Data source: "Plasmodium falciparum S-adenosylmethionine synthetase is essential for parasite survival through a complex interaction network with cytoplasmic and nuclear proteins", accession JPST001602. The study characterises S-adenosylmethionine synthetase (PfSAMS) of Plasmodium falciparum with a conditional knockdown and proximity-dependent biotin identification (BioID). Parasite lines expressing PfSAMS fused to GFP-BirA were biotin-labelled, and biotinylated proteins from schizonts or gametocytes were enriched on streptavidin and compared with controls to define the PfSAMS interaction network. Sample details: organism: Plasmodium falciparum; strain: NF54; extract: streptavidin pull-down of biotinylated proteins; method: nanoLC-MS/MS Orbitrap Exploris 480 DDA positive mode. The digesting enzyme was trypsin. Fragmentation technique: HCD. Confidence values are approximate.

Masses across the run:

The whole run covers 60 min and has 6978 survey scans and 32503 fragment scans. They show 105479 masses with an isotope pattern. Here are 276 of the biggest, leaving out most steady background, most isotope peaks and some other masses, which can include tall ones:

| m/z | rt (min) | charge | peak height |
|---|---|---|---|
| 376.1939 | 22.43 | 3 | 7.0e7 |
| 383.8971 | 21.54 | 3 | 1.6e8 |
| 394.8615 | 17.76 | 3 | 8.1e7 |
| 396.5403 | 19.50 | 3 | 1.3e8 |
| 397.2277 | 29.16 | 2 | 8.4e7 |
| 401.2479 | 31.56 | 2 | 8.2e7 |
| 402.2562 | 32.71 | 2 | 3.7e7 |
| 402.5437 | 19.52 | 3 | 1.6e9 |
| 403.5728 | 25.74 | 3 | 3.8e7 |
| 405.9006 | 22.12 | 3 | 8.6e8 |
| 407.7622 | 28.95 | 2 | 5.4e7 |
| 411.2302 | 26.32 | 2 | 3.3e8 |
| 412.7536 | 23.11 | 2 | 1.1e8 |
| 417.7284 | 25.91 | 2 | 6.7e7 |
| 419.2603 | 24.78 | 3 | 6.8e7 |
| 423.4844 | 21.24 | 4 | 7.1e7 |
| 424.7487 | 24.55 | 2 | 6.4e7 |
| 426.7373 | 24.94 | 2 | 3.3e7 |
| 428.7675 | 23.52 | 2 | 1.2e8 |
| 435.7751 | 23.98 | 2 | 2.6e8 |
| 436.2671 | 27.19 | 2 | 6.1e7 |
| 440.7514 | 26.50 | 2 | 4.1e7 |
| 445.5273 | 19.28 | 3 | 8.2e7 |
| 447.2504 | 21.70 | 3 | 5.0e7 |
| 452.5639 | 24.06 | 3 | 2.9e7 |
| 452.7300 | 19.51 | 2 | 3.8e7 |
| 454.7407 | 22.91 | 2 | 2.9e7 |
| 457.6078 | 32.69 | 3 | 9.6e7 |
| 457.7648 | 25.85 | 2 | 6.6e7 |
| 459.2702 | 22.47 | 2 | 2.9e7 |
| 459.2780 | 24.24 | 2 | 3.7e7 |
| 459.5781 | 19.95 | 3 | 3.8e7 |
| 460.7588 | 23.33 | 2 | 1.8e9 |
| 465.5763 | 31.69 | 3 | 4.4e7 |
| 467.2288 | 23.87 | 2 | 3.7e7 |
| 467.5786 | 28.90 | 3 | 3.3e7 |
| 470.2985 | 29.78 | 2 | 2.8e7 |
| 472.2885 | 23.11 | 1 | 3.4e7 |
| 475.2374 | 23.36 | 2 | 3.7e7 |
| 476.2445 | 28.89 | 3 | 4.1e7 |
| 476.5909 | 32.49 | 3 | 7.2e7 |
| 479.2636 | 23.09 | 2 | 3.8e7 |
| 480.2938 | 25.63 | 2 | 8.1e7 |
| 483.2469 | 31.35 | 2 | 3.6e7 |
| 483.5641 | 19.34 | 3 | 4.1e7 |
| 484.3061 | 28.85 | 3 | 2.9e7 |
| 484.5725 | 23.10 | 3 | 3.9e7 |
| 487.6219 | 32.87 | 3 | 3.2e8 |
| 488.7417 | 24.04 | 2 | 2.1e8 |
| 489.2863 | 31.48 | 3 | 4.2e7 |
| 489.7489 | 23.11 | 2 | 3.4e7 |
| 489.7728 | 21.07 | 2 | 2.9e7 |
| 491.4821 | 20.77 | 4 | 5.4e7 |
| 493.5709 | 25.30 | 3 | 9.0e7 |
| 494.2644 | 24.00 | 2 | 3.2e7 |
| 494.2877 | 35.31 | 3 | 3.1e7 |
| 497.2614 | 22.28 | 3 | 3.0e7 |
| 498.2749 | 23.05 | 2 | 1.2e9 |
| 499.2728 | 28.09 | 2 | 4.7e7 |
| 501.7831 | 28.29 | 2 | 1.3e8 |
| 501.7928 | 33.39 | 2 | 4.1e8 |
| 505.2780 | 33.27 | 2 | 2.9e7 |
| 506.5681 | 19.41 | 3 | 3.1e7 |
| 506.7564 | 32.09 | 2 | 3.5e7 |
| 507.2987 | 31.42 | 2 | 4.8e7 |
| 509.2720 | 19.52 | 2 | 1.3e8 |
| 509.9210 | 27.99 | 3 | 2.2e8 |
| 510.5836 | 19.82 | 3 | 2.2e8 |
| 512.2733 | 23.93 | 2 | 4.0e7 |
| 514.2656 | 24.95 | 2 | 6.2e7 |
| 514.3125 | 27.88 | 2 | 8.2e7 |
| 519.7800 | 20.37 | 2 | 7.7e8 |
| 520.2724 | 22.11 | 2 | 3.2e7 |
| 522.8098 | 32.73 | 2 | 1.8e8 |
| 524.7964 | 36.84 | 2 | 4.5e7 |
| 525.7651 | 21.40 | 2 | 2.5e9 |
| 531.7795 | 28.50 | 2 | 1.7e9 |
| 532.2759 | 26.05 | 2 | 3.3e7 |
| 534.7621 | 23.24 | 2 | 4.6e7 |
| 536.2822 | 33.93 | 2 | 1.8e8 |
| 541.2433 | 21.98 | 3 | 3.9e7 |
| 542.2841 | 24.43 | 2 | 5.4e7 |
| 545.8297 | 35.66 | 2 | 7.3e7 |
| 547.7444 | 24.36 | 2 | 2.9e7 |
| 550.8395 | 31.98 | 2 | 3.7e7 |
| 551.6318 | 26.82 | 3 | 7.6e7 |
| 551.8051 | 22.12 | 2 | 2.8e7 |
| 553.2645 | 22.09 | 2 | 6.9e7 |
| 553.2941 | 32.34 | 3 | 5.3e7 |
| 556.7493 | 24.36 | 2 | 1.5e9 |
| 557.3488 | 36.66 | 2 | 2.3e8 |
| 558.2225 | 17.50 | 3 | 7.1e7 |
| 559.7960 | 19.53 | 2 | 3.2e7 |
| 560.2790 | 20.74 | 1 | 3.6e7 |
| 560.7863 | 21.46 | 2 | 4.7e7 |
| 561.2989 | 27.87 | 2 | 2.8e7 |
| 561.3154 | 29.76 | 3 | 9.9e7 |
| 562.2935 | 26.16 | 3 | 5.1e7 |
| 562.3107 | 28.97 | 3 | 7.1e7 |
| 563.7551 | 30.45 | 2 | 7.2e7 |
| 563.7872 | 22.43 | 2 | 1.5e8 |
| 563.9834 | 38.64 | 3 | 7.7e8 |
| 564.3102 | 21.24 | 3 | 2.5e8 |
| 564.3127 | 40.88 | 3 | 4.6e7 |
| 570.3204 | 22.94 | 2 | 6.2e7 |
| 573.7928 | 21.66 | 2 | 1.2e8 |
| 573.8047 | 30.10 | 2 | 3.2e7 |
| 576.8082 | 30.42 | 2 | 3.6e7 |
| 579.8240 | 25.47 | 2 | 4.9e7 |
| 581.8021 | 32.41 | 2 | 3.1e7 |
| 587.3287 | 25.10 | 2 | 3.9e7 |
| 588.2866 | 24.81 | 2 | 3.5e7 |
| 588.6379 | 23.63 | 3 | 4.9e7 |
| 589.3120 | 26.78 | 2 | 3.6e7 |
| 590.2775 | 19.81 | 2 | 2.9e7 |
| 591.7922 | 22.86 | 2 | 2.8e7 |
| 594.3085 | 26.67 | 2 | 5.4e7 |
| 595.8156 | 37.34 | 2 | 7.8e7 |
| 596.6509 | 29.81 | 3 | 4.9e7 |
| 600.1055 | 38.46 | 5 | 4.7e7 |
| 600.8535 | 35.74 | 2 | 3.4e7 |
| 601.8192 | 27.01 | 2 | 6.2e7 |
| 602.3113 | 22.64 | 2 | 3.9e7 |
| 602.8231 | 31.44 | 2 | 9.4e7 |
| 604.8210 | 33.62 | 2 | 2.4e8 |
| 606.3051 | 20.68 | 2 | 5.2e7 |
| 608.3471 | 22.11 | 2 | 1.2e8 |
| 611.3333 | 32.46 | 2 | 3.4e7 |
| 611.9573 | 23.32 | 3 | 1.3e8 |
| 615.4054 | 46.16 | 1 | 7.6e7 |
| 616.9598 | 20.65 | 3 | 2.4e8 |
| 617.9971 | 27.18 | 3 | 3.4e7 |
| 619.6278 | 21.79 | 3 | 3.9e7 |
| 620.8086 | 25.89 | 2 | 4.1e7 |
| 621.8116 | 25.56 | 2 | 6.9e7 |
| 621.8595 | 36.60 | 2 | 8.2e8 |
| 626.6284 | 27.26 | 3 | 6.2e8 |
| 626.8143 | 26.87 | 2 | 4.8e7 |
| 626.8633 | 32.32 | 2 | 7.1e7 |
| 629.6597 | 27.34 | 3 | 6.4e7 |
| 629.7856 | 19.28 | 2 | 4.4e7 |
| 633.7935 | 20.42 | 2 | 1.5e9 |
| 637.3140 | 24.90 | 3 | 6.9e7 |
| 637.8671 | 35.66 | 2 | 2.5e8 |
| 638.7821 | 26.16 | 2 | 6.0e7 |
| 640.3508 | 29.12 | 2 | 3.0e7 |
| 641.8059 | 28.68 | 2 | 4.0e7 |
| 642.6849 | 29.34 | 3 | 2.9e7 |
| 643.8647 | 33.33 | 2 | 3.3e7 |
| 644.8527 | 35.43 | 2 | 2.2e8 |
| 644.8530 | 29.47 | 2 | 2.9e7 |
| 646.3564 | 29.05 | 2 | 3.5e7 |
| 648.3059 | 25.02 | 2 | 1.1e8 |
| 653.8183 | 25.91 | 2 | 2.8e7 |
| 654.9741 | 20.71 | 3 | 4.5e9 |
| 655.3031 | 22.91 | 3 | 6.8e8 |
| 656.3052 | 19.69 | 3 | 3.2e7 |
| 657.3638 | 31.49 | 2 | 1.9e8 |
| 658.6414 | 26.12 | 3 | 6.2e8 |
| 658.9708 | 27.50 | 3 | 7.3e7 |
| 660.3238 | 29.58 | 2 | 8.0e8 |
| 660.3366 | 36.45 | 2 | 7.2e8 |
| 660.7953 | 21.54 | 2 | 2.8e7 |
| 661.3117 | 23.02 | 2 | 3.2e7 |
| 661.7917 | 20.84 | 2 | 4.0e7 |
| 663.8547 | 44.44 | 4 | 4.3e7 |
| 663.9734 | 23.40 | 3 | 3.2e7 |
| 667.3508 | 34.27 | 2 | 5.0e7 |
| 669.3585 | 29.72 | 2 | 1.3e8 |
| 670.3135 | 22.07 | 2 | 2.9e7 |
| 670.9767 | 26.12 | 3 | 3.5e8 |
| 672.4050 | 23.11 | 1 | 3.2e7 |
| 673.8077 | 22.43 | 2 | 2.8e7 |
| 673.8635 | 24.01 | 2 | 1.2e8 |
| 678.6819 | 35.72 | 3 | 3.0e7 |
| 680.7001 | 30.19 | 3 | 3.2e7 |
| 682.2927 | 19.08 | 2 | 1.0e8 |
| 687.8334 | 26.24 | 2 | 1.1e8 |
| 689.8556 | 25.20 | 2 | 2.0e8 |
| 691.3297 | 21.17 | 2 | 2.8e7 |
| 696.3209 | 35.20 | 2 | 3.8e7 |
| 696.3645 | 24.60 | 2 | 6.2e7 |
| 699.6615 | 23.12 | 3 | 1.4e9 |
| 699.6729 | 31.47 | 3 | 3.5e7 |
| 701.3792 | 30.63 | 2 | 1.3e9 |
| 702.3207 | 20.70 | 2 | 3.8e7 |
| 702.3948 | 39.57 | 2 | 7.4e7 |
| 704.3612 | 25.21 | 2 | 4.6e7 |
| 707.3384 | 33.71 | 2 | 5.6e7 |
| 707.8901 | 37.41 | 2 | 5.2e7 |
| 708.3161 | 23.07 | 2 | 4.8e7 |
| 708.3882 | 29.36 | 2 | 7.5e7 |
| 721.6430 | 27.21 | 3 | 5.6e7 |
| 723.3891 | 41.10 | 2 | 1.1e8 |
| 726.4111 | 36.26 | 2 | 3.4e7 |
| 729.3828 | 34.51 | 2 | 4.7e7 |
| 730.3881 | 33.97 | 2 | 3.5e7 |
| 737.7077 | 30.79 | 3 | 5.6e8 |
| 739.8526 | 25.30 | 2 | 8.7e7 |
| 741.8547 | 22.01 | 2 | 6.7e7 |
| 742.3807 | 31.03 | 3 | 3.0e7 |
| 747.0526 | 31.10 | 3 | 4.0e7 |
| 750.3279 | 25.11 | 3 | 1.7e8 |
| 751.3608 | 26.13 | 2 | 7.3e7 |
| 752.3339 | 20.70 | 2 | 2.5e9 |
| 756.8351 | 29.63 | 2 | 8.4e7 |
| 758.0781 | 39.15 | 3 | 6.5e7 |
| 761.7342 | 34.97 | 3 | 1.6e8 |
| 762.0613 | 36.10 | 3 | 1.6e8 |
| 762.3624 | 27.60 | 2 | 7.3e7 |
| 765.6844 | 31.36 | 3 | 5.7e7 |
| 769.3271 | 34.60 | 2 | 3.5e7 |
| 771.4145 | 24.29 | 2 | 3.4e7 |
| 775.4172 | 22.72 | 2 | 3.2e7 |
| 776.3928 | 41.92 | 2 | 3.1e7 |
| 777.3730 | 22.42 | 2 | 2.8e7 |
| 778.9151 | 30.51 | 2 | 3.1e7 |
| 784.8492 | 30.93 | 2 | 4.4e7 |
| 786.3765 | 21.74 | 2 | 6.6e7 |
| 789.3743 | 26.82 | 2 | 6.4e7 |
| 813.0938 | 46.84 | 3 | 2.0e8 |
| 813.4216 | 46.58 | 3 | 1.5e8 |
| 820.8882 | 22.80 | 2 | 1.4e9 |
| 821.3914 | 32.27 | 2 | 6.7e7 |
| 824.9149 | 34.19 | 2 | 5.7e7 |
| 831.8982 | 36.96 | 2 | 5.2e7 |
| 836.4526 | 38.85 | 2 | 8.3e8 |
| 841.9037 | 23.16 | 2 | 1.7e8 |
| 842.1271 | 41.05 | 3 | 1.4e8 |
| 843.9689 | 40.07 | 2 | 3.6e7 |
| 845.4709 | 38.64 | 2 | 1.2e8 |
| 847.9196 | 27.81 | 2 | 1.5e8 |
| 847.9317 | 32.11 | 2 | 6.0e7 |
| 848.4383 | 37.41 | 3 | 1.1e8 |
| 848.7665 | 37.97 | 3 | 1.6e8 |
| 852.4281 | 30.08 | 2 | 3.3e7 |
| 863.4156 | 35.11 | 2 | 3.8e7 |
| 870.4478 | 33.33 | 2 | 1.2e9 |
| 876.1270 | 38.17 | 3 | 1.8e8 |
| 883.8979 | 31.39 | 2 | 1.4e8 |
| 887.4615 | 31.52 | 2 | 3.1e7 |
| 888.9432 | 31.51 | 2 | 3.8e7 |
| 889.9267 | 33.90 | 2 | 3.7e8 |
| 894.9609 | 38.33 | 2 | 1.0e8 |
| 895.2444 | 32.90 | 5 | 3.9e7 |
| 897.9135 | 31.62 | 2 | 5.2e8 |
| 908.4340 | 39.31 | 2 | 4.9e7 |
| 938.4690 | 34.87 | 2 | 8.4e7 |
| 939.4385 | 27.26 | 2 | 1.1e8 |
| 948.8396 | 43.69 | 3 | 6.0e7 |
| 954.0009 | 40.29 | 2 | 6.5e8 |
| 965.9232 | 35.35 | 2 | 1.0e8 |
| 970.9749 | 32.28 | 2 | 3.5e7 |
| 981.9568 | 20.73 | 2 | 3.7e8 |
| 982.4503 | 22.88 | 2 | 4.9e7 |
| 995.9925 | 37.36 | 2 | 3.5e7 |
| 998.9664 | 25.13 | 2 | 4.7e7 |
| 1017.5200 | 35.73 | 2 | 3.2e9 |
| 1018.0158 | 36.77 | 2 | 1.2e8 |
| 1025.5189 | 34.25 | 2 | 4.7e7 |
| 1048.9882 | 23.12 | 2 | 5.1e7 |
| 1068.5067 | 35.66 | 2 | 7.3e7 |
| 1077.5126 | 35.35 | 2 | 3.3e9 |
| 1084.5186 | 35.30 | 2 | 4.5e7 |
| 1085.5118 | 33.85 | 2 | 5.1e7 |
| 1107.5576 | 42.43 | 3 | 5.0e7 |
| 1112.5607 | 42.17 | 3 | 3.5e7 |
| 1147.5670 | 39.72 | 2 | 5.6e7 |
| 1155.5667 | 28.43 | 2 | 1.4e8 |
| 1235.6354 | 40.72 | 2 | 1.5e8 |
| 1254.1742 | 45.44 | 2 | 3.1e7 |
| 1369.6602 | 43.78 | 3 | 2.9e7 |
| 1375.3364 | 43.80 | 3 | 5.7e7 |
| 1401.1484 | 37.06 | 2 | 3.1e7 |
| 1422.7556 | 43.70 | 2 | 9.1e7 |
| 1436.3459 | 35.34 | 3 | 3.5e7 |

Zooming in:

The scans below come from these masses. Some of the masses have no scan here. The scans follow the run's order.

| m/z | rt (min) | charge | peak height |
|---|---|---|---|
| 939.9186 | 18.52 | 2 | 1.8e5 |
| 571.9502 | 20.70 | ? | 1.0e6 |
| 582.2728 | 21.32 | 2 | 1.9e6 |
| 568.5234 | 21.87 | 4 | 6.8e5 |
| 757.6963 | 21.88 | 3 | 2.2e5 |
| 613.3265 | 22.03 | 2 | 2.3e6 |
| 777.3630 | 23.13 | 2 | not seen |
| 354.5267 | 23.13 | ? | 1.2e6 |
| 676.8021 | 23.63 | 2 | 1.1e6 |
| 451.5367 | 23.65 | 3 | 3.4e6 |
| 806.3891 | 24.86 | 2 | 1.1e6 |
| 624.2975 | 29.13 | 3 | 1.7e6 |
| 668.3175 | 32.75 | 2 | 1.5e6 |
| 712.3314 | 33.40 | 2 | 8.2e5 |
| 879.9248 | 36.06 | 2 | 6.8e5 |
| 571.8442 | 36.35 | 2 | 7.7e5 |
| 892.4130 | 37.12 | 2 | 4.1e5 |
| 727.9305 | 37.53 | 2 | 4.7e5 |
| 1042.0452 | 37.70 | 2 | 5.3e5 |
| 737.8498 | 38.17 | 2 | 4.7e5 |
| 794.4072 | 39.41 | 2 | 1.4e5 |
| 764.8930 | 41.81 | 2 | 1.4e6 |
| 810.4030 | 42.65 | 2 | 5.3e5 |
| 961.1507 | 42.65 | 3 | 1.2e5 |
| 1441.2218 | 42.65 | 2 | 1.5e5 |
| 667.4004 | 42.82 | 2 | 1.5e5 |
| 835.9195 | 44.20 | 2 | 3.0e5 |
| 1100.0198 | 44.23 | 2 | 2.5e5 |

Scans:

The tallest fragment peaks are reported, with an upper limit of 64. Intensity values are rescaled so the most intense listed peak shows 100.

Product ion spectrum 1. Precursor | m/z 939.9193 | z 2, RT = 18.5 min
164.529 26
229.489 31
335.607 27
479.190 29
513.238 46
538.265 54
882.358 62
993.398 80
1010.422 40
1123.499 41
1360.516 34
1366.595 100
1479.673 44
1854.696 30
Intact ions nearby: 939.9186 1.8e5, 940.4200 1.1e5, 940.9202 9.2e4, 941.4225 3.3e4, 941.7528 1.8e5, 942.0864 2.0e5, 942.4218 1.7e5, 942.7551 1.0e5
Match: GNNNINEIQNDDNYNK (probable, 90%)
Labelled peaks:
1366.595	y11
993.398	y8-NH3
882.358	y7
538.265	y4
513.238	b5
1479.673	y12
1123.499	y9
1010.422	y8

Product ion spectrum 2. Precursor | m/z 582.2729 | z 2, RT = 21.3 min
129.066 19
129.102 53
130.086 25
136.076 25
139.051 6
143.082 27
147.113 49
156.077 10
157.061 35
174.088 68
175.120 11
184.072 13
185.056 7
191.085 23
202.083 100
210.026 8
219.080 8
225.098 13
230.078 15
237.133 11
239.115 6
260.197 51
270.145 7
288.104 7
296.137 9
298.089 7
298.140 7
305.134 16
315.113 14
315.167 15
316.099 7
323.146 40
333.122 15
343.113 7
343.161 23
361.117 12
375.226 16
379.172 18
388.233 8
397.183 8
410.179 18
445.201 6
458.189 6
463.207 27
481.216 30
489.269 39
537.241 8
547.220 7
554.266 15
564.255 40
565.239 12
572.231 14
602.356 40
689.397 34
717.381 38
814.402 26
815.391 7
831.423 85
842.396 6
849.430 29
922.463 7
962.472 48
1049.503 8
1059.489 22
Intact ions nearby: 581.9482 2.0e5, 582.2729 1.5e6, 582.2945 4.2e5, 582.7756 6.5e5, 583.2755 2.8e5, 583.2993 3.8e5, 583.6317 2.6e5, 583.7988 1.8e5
Match: NSMNDINDLK (secure, 99%)
Labelled peaks:
202.083	b2
831.423	y7
174.088	a2
129.102	y1-H2O
260.197	y2
147.113	y1
962.472	y8
602.356	y5
489.269	y4
717.381	y6
814.402	y7-NH3
130.086	y1-NH3
343.161	internal NDI
191.085	internal SM-CO
375.226	y3
305.134	a3
230.078	internal ND
333.122	b3
315.113	b3-H2O
184.072	b2-H2O
361.117	internal MND
1049.503	y9
219.080	internal SM
185.056	b2-NH3
316.099	b3-NH3
458.189	internal DIND

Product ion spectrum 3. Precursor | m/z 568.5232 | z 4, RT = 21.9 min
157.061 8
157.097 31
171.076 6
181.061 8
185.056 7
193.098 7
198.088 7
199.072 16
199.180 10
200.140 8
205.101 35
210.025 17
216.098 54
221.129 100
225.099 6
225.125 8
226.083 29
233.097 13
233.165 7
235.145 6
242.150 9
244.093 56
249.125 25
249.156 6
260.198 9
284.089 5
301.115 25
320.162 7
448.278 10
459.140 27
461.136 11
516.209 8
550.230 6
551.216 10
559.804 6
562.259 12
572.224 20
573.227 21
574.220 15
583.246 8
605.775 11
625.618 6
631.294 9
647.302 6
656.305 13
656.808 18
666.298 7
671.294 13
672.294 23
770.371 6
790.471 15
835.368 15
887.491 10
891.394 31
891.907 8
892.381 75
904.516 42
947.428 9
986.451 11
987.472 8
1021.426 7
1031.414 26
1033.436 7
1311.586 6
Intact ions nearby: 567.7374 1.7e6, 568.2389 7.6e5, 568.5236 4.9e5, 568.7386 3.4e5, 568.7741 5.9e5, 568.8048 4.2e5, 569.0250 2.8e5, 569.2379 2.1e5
Match: TFLQNENITSHDDGTSHNLK (probable, 90%)
Labelled peaks:
221.129	a2
891.394	y16²⁺
249.125	b2
656.808	y12²⁺ M+1
656.305	y12²⁺
671.294	b18³⁺
562.259	y10²⁺
986.451	y9
605.775	y11²⁺
260.198	y2
1311.586	y12
647.302	y12-H2O²⁺

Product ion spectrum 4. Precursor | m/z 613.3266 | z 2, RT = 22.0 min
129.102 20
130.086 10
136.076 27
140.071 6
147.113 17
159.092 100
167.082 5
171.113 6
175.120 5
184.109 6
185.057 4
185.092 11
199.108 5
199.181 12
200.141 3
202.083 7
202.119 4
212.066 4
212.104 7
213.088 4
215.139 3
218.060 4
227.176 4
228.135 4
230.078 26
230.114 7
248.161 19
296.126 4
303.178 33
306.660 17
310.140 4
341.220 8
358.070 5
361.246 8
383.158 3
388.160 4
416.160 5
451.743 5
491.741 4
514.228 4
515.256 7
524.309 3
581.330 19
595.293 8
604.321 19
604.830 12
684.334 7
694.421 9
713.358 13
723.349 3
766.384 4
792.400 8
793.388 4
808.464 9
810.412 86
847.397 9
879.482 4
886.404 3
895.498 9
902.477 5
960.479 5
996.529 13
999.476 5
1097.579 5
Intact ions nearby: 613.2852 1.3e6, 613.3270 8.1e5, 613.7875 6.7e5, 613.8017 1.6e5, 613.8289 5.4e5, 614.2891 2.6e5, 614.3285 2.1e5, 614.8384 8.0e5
Match: QTTSNIGYLTK (secure, 99%)
Labelled peaks:
136.076	Imm-Y
129.102	y1-H2O
248.161	y2
581.330	y5
604.321	p-H2O²⁺
147.113	y1
996.529	y9
130.086	y1-NH3
895.498	y8
847.397	b8-H2O
694.421	y6
808.464	y7
361.246	y3
684.334	b7-H2O
212.104	b2-H2O
230.114	b2
960.479	b9-H2O
1097.579	y10
514.228	b5-H2O
202.119	a2
213.088	b2-NH3
524.309	y4

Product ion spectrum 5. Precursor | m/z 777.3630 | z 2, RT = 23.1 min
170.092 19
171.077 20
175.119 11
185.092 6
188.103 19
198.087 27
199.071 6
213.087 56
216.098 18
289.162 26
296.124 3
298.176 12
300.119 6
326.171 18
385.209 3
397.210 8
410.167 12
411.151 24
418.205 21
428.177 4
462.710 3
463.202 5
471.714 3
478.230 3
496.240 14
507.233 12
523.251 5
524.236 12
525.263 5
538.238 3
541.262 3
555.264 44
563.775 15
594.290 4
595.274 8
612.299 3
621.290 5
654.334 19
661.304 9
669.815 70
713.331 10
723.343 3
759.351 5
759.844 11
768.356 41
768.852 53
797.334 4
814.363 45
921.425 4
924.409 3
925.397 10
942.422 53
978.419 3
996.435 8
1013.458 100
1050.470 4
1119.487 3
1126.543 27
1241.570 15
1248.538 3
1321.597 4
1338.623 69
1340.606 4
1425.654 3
Match: QSPDIAQC(cam)VHENR (secure, 99%)
Labelled peaks:
1013.458	y8
669.815	y11²⁺
1338.623	y11
213.087	internal PD
768.852	p-NH3²⁺
942.422	y7
814.363	y6
555.264	y4
768.356	p-H2O²⁺
198.087	b2-H2O
1126.543	y9
289.162	y2
411.151	b4-NH3
418.205	y3
188.103	a2
654.334	y5
326.171	internal PDI
216.098	b2
1241.570	y10
563.775	y9²⁺
410.167	b4-H2O
524.236	b5-NH3
507.233	y8²⁺
175.119	y1
925.397	y7-NH3
713.331	y12²⁺
661.304	y11-NH3²⁺
397.210	internal PDIA
996.435	y8-NH3
595.274	b6-NH3
300.119	internal SPD
185.092	internal SP
199.071	b2-NH3
525.263	internal PDIAQ
523.251	b5-H2O
621.290	y10²⁺
463.202	y7-NH3²⁺
1321.597	y11-NH3
594.290	b6-H2O
797.334	y6-NH3
428.177	b4
471.714	y7²⁺
538.238	y4-NH3
924.409	y7-H2O
296.124	b3-NH3
1425.654	y12
1119.487	b10-NH3
1248.538	b11-NH3
462.710	y7-H2O²⁺
541.262	b5
612.299	b6

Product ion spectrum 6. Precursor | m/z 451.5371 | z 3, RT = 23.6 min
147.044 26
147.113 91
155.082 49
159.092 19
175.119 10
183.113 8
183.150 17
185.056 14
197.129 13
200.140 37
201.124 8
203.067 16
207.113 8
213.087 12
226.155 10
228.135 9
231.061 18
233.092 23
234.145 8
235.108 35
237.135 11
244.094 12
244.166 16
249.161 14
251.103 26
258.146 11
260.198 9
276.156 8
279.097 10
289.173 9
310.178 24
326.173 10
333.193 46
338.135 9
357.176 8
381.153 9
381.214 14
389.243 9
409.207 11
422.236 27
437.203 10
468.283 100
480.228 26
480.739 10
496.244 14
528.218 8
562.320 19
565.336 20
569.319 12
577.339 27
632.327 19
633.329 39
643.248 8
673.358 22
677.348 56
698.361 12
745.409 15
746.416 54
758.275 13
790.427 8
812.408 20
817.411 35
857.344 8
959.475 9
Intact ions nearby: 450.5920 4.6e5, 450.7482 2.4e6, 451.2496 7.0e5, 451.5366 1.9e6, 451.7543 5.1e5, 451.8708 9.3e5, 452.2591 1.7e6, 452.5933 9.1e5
Match: YDDFNEHVWK (secure, 99%)
Labelled peaks:
147.113	y1
333.193	y2
251.103	a2
812.408	y6
159.092	Imm-W
698.361	y5
569.319	y4
279.097	b2
959.475	y7
Probable co-eluting peptide: KPEIPIDSTNIK/3 at m/z 452.26, with b2 226.155, y2 260.198, b4 468.283, y5 562.320, b5 565.336, y6 677.348, y7 790.427

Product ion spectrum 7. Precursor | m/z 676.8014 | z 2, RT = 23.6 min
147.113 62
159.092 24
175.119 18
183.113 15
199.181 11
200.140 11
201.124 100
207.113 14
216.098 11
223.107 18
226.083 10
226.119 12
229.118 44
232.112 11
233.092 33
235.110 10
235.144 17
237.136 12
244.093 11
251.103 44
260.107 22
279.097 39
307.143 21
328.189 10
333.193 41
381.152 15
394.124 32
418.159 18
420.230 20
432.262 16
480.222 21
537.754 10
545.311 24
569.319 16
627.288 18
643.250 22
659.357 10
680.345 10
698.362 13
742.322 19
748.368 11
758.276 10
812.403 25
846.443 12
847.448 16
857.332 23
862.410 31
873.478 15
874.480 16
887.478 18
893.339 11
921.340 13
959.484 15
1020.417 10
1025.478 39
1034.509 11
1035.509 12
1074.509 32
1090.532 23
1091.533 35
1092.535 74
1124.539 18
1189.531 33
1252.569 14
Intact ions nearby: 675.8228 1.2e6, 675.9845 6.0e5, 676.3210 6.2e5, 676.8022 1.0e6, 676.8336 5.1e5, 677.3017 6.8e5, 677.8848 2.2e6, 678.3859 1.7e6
Same neutral mass as scan 6, at another charge and at about the same time. The peaks in common include that scan's b2, y1, y2, y4, y5, y6 and y7.
Match: YDDFNEHVWK (secure, 99%)
Labelled peaks:
147.113	y1
251.103	a2
333.193	y2
279.097	b2
1189.531	y9
1074.509	y8
394.124	b3
812.403	y6
159.092	Imm-W
480.222	internal NEHV
432.262	y3
569.319	y4
959.484	y7
381.152	internal NEH
921.340	b7
698.362	y5
893.339	a7
680.345	y5-H2O
537.754	y8²⁺
1020.417	b8

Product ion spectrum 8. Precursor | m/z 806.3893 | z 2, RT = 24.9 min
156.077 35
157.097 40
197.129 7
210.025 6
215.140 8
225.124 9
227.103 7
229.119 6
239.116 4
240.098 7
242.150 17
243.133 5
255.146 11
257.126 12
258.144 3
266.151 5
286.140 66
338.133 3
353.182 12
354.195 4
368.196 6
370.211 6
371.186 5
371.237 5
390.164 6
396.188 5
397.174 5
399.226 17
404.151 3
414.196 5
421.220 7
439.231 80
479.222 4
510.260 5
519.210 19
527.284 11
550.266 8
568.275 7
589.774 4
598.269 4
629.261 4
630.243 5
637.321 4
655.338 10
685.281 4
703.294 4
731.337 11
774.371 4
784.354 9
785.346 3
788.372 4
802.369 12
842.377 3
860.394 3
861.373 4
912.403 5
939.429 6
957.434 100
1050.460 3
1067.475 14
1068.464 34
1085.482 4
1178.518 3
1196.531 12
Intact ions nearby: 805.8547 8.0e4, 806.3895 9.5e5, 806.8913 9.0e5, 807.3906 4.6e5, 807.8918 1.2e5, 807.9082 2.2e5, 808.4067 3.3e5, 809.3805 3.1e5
Match: GVELQQPEYEPSVH (secure, 99%)
Labelled peaks:
957.434	y8
439.231	y4
286.140	b3
157.097	b2
156.077	y1
1068.464	y9-NH3
519.210	internal PEYE
242.150	internal LQ
399.226	b4
1067.475	y9-H2O
1196.531	y10-NH3
257.126	internal QQ
527.284	b5
255.146	y2
731.337	y6
655.338	b6
225.124	internal EL-H2O
550.266	y5-H2O
215.140	internal EL-CO
421.220	y4-H2O
568.275	y5
227.103	internal PE
229.119	internal VE
390.164	internal PEY
939.429	y8-H2O
370.211	internal LQQ
243.133	internal EL
510.260	b5-NH3
703.294	internal PEYEPS
479.222	y8²⁺
598.269	y10-H2O²⁺
1085.482	y9
842.377	y7-H2O
258.144	a3

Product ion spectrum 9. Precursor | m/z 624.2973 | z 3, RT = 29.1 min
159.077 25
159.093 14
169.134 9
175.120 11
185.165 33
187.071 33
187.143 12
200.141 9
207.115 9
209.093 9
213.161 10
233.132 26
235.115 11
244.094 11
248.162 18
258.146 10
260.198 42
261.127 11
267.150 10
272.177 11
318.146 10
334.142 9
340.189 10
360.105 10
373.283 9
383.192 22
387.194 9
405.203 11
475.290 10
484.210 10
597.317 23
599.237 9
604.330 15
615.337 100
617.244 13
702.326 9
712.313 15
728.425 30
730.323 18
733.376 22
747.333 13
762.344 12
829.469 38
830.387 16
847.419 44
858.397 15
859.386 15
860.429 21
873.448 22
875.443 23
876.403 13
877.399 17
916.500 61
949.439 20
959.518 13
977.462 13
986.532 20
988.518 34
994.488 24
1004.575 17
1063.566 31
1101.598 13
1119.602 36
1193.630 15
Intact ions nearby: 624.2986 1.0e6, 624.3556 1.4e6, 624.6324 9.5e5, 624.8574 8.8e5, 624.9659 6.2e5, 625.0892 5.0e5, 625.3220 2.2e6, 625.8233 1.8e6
Match: EKDEDLFFNEENITK (secure, 99%)
Labelled peaks:
847.419	y7
994.488	y8
733.376	y6
730.323	b6
248.162	y2
877.399	b7
830.387	y7-NH3
604.330	y5
712.313	b6-H2O
859.386	b7-H2O
977.462	y8-NH3
617.244	b5
360.105	internal DED
475.290	y4
484.210	b4-H2O
258.146	b2
599.237	b5-H2O

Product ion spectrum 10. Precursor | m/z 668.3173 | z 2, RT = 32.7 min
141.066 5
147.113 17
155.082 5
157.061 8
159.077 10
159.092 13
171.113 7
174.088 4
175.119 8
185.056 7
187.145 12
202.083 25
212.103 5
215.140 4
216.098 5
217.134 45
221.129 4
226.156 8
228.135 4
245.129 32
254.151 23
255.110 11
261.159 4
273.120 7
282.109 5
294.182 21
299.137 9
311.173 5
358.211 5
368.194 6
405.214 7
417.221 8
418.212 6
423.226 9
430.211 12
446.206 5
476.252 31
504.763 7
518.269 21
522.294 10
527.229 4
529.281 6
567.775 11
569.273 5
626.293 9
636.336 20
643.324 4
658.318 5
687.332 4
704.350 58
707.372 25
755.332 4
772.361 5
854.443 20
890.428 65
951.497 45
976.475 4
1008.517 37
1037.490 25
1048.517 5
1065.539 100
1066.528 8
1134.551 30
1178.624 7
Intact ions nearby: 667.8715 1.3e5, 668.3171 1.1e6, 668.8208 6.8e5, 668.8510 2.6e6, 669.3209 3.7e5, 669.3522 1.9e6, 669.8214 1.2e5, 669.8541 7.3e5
Match: SNPFWWTNQR (secure, 99%)
Labelled peaks:
890.428	y6
704.350	y5
1134.551	y8
1037.490	y7
202.083	b2
518.269	y4
159.092	Imm-W
567.775	y8²⁺
299.137	b3
175.119	y1
417.221	y3
185.056	b2-NH3
418.212	a4
446.206	b4
282.109	b3-NH3
174.088	a2

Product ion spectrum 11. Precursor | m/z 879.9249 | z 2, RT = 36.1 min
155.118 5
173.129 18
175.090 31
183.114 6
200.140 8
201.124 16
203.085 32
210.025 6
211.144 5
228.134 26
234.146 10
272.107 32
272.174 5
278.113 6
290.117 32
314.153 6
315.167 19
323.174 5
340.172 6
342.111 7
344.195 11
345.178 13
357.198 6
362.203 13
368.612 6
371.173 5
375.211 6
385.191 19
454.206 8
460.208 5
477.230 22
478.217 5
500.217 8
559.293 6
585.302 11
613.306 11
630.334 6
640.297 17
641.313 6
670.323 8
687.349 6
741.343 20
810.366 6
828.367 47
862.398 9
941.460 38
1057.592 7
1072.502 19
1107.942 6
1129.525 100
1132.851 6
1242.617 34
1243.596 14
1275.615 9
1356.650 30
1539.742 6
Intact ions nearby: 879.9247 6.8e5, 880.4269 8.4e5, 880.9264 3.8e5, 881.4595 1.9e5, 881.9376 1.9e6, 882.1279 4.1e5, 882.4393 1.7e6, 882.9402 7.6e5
Match: AMSLNLGMLSTYDQSK (secure, 99%)
Labelled peaks:
1129.525	y10
828.367	y7
941.460	y8
1242.617	y11
203.085	b2
290.117	b3
272.107	b3-H2O
175.090	a2
1356.650	y12
228.134	internal LN
477.230	y4
741.343	y6
1072.502	y9
385.191	b4-H2O
315.167	internal SLN
173.129	internal SL-CO
640.297	y5
201.124	internal SL
345.178	y3-NH3
362.203	y3
613.306	b6-NH3
344.195	y3-H2O
234.146	y2
200.140	internal LN-CO
500.217	b5-NH3
670.323	b7-NH3
810.366	y7-H2O
1539.742	y14-NH3
630.334	b6
183.114	internal SL-H2O
687.349	b7
460.208	y4-NH3

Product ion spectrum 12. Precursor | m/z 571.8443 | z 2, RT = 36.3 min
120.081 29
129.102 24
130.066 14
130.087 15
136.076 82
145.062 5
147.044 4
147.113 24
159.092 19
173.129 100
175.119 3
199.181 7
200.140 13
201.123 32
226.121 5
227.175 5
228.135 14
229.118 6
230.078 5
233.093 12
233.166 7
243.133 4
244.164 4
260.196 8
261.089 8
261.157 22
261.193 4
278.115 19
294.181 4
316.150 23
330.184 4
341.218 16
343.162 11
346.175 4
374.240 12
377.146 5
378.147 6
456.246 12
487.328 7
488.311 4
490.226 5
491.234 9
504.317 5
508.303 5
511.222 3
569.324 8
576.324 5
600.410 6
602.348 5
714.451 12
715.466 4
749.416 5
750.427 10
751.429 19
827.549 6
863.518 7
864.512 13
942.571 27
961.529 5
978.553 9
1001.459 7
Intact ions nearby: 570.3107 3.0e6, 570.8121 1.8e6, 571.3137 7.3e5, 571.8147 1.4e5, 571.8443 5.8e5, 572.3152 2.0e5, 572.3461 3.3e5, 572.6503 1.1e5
Match: SLDINLLLNK (secure, 99%)
Labelled peaks:
173.129	a2
201.123	b2
942.571	y8
147.113	y1
129.102	y1-H2O
316.150	b3
261.157	y2
751.429	b7-H2O
341.218	internal INL
130.087	y1-NH3
228.135	internal IN
200.140	internal IN-CO
864.512	b8-H2O
374.240	y3
456.246	internal LDIN
714.451	y6
343.162	internal DIN
978.553	b9-H2O
487.328	y4
199.181	internal LL-CO
600.410	y5
827.549	y7
229.118	internal LD
227.175	internal LL

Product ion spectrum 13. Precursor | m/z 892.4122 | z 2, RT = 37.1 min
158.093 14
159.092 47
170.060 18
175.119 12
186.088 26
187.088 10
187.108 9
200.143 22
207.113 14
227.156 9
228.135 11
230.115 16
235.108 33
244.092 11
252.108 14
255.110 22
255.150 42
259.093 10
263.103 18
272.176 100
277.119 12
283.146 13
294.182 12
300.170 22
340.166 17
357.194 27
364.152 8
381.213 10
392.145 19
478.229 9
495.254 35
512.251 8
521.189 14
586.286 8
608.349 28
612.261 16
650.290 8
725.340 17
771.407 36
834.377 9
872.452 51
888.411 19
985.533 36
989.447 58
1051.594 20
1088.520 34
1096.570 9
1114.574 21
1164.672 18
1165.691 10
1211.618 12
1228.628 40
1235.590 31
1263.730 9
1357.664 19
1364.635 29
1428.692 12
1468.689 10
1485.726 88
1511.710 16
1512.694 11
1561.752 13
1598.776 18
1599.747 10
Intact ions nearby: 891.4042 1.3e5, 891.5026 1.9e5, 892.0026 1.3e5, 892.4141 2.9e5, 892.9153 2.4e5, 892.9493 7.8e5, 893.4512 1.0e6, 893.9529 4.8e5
Match: NASFEFVTYLNYC(cam)R (secure, 99%)
Labelled peaks:
989.447	y7
1088.520	y8
1235.590	y9
1364.635	y10
186.088	b2
255.110	b3-H2O
888.411	y6
725.340	y5
612.261	y4
1511.710	y11
158.093	a2
175.119	y1
364.152	internal SFE

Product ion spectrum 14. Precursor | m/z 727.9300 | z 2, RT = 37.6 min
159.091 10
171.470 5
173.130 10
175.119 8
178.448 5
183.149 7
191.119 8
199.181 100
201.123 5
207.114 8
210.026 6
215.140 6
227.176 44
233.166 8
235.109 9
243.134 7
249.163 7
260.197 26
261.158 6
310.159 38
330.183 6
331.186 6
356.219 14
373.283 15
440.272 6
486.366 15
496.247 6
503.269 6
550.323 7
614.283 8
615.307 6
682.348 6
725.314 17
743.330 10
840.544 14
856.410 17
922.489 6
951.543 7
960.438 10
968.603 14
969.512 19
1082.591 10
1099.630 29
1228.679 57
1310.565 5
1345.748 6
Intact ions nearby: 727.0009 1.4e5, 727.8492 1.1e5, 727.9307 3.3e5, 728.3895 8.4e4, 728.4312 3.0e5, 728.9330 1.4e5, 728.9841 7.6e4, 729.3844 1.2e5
Match: IIEMQK(bio)ILIK (probable, 90%)
Labelled peaks:
199.181	a2
1228.679	y8
227.176	b2
1099.630	y7
260.197	y2
486.366	y4
373.283	y3
968.603	y6
840.544	y5
356.219	b3
1082.591	b7
614.283	internal MQK(bio)
243.134	internal IE
550.323	y7²⁺
215.140	internal IE-CO
615.307	b5

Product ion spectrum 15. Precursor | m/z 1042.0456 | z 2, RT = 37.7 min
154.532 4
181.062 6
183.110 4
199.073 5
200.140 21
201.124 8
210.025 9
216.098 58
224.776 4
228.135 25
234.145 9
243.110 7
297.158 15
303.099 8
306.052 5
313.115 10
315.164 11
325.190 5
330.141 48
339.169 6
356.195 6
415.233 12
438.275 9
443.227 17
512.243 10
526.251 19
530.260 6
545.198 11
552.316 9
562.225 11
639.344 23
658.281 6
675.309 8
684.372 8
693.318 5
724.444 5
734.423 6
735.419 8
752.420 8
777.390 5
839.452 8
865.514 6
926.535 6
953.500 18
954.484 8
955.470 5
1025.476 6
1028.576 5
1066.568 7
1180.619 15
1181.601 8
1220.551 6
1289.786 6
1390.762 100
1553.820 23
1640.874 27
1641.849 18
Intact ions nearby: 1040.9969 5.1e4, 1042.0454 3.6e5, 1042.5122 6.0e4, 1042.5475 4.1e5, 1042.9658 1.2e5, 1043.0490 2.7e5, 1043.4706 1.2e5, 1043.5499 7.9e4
Match: SQNISYPININSIIYESK (secure, 99%)
Labelled peaks:
1390.762	y12
216.098	b2
330.141	b3
1640.874	y14
228.135	internal NI
639.344	y5
1553.820	y13
200.140	internal NI-CO
526.251	y4
953.500	y8
443.227	b4
297.158	internal NIS-H2O
1180.619	y10
415.233	a4
315.164	internal NIS
313.115	b3-NH3
512.243	b5-H2O
438.275	internal PINI
552.316	internal PININ
234.145	y2
752.420	y6
839.452	y7
675.309	b6-H2O
201.124	internal IS
1066.568	y9
243.110	internal QN
530.260	b5
356.195	internal QNI
199.073	b2-NH3
693.318	b6
325.190	internal PIN

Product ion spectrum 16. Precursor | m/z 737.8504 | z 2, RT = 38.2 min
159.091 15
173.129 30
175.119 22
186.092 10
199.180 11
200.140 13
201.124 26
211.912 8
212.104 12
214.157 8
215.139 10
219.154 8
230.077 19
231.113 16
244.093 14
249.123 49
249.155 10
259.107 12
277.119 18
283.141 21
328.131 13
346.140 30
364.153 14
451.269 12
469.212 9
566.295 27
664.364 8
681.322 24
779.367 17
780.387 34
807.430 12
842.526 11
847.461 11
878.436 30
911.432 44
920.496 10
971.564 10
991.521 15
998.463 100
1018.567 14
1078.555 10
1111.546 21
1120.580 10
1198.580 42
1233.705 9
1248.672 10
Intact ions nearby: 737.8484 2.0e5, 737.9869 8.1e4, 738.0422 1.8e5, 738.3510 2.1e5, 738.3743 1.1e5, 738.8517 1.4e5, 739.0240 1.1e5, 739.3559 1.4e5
Match: EFSLSMVDDLYR (secure, 99%)
Labelled peaks:
998.463	y8
249.123	a2
911.432	y7
1198.580	y10
780.387	y6
346.140	b3-H2O
173.129	internal SL-CO
566.295	y4
201.124	internal SL
681.322	y5
175.119	y1
1111.546	y9
277.119	b2
364.153	b3
451.269	y3
259.107	b2-H2O

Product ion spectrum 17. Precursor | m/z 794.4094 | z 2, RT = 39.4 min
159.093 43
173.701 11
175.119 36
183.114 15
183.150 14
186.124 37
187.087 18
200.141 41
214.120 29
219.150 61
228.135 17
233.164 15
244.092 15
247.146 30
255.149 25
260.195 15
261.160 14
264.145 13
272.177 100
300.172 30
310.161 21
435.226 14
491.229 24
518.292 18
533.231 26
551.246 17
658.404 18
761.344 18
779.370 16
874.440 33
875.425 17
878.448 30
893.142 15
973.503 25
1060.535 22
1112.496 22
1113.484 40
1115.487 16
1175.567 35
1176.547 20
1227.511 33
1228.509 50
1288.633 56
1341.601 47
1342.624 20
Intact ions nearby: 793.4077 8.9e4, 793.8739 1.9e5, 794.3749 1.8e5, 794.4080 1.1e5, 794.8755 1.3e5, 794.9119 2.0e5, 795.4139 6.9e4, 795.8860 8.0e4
Match: WIIDSVLLDENDR (secure, 99%)
Labelled peaks:
272.177	a2
1288.633	y11
159.093	Imm-W
175.119	y1
1175.567	y10
874.440	y7
300.172	b2
533.231	y4
973.503	y8
1060.535	y9
761.344	y6

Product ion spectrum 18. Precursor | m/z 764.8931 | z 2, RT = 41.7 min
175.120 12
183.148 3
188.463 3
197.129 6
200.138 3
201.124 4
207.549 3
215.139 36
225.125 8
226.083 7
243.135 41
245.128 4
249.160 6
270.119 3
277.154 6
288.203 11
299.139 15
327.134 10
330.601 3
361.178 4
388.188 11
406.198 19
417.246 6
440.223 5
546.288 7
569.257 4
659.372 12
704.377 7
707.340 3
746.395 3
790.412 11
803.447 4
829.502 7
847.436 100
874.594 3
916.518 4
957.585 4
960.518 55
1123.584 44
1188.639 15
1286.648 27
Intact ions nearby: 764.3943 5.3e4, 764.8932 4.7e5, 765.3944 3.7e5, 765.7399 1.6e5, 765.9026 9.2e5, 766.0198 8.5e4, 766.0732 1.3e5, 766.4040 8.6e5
Match: ELYYLGMIEELR (secure, 99%)
Labelled peaks:
847.436	y7
960.518	y8
1123.584	y9
243.135	b2
215.139	a2
1286.648	y10
406.198	b3
299.139	internal YY-CO
659.372	y5
175.120	y1
288.203	y2
388.188	b3-H2O
790.412	y6
327.134	internal YY
225.125	b2-H2O
546.288	y4
249.160	internal LY-CO
417.246	y3
277.154	internal LY
569.257	b4

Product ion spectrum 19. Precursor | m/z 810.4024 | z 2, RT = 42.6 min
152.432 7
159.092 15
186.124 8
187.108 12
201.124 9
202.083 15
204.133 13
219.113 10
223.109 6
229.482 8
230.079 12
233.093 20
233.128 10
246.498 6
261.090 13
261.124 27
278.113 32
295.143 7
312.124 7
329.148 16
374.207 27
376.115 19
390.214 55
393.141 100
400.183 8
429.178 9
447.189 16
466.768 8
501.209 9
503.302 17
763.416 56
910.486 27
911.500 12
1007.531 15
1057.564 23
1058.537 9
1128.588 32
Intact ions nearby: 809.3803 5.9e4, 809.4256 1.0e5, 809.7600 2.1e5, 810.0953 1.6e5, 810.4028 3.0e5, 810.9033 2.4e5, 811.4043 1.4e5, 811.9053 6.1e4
Match: YNDVAFFPYIWGK (secure, 99%)
Labelled peaks:
393.141	b3
763.416	y6
390.214	y3
278.113	b2
1128.588	y9
910.486	y7
374.207	internal PYI
261.124	internal PY
1057.564	y8
376.115	b3-NH3
503.302	y4
329.148	internal NDV
202.083	internal ND-CO
159.092	Imm-W
204.133	y2
261.090	b2-NH3
230.079	internal ND
187.108	y2-NH3
233.128	internal PY-CO
219.113	internal AF
186.124	y2-H2O
400.183	internal NDVA
295.143	internal FF

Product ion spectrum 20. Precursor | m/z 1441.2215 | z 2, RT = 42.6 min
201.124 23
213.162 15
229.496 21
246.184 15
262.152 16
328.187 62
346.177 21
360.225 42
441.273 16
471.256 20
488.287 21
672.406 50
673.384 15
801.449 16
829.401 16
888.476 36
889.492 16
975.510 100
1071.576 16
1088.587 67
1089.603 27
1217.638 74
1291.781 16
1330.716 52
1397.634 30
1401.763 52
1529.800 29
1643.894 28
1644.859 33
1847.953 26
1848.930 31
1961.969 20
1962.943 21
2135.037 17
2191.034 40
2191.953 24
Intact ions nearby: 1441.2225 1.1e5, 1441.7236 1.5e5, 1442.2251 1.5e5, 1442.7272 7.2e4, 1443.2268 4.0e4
Match: IVDISYGGDNGFNQAIELSSEALQNVK (secure, 99%)
Labelled peaks:
975.510	y9
1217.638	y11
1088.587	y10
328.187	b3
1330.716	y12
1401.763	y13
672.406	y6
360.225	y3
2191.034	y21
888.476	y8
1529.800	y14
1847.953	y17
201.124	internal IS
488.287	y4
1961.969	y18
471.256	y4-NH3
441.273	b4
1071.576	y10-NH3
801.449	y7
213.162	b2
246.184	y2

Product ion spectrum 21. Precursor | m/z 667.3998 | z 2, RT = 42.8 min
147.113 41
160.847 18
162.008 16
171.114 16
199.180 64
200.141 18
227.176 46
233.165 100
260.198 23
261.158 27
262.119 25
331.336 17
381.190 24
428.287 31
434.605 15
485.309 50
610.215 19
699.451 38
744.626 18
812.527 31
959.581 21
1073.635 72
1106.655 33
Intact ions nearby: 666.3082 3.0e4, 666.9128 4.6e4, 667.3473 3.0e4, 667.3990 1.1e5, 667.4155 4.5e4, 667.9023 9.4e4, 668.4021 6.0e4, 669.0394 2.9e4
Match: LFGGFLTIGPALK (secure, 99%)
Labelled peaks:
233.165	a2
1073.635	y11
485.309	y5
147.113	y1
699.451	y7
812.527	y8
428.287	y4
261.158	b2
262.119	internal FGG
260.198	y2
959.581	y9
171.114	internal IG

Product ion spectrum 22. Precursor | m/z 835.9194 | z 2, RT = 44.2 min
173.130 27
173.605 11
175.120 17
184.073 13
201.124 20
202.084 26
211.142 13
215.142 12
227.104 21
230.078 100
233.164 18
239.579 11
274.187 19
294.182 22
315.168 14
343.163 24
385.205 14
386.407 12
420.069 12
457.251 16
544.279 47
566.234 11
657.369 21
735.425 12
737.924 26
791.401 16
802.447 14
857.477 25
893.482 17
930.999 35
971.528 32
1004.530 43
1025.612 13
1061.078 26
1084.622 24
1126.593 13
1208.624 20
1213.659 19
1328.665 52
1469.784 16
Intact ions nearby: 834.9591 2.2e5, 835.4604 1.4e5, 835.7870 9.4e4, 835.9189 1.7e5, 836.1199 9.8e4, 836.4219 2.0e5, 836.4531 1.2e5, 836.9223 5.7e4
Match: NDIDELNSLISYFK (secure, 99%)
Labelled peaks:
230.078	b2
1328.665	y11
544.279	y4
971.528	y8
173.130	internal SL-CO
202.084	a2
857.477	y7
343.163	b3
1084.622	y9
294.182	y2
657.369	y5
201.124	internal SL
1213.659	y10
457.251	y3
315.168	a3

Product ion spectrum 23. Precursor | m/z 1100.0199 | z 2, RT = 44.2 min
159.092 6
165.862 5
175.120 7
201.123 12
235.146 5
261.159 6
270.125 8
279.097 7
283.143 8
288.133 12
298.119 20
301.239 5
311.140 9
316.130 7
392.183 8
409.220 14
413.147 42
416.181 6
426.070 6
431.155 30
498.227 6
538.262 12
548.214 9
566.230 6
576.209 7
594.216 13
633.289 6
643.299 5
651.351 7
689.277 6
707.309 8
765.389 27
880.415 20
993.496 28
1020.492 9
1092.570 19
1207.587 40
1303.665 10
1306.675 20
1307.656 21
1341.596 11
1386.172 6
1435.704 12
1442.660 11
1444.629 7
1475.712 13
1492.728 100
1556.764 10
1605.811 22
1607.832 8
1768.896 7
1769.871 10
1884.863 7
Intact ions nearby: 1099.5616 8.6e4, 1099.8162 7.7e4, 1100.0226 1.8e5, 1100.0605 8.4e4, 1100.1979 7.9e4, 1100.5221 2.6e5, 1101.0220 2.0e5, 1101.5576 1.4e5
Match: EWDYIGEVDVIDNLESFR (secure, 99%)
Labelled peaks:
1492.728	y13
413.147	b3-H2O
1207.587	y10
431.155	b3
993.496	y8
765.389	y6
1605.811	y14
880.415	y7
298.119	b2-H2O
1306.675	y11
1092.570	y9
409.220	y3
594.216	b4
1475.712	y13-NH3
288.133	a2
1435.704	y12
538.262	y4
392.183	internal DYI
707.309	b5
1768.896	y15
316.130	b2
651.351	y5
576.209	b4-H2O
279.097	internal DY
175.120	y1
159.092	Imm-W

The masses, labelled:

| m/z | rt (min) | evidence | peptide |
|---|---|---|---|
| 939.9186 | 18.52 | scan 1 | GNNNINEIQNDDNYNK |
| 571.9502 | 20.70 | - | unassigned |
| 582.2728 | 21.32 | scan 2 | NSMNDINDLK |
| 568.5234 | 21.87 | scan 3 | TFLQNENITSHDDGTSHNLK |
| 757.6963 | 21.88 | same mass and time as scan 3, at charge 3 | TFLQNENITSHDDGTSHNLK |
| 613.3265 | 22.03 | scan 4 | QTTSNIGYLTK |
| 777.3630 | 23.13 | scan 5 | QSPDIAQC(cam)VHENR |
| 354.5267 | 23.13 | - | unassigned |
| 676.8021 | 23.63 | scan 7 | YDDFNEHVWK |
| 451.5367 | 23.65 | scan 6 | YDDFNEHVWK |
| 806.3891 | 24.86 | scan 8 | GVELQQPEYEPSVH |
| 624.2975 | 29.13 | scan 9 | EKDEDLFFNEENITK |
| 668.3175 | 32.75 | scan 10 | SNPFWWTNQR |
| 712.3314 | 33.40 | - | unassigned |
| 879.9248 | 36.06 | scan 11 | AMSLNLGMLSTYDQSK |
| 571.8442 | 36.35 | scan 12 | SLDINLLLNK |
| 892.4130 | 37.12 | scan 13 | NASFEFVTYLNYC(cam)R |
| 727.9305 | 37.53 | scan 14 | IIEMQK(bio)ILIK |
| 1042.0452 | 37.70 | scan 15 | SQNISYPININSIIYESK |
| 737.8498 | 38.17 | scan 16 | EFSLSMVDDLYR |
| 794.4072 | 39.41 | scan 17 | WIIDSVLLDENDR |
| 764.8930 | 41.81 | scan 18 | ELYYLGMIEELR |
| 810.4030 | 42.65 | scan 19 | YNDVAFFPYIWGK |
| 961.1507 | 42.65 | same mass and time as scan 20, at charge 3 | IVDISYGGDNGFNQAIELSSEALQNVK |
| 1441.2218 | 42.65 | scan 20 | IVDISYGGDNGFNQAIELSSEALQNVK |
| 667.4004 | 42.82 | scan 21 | LFGGFLTIGPALK |
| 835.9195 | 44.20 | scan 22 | NDIDELNSLISYFK |
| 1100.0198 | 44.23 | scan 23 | EWDYIGEVDVIDNLESFR |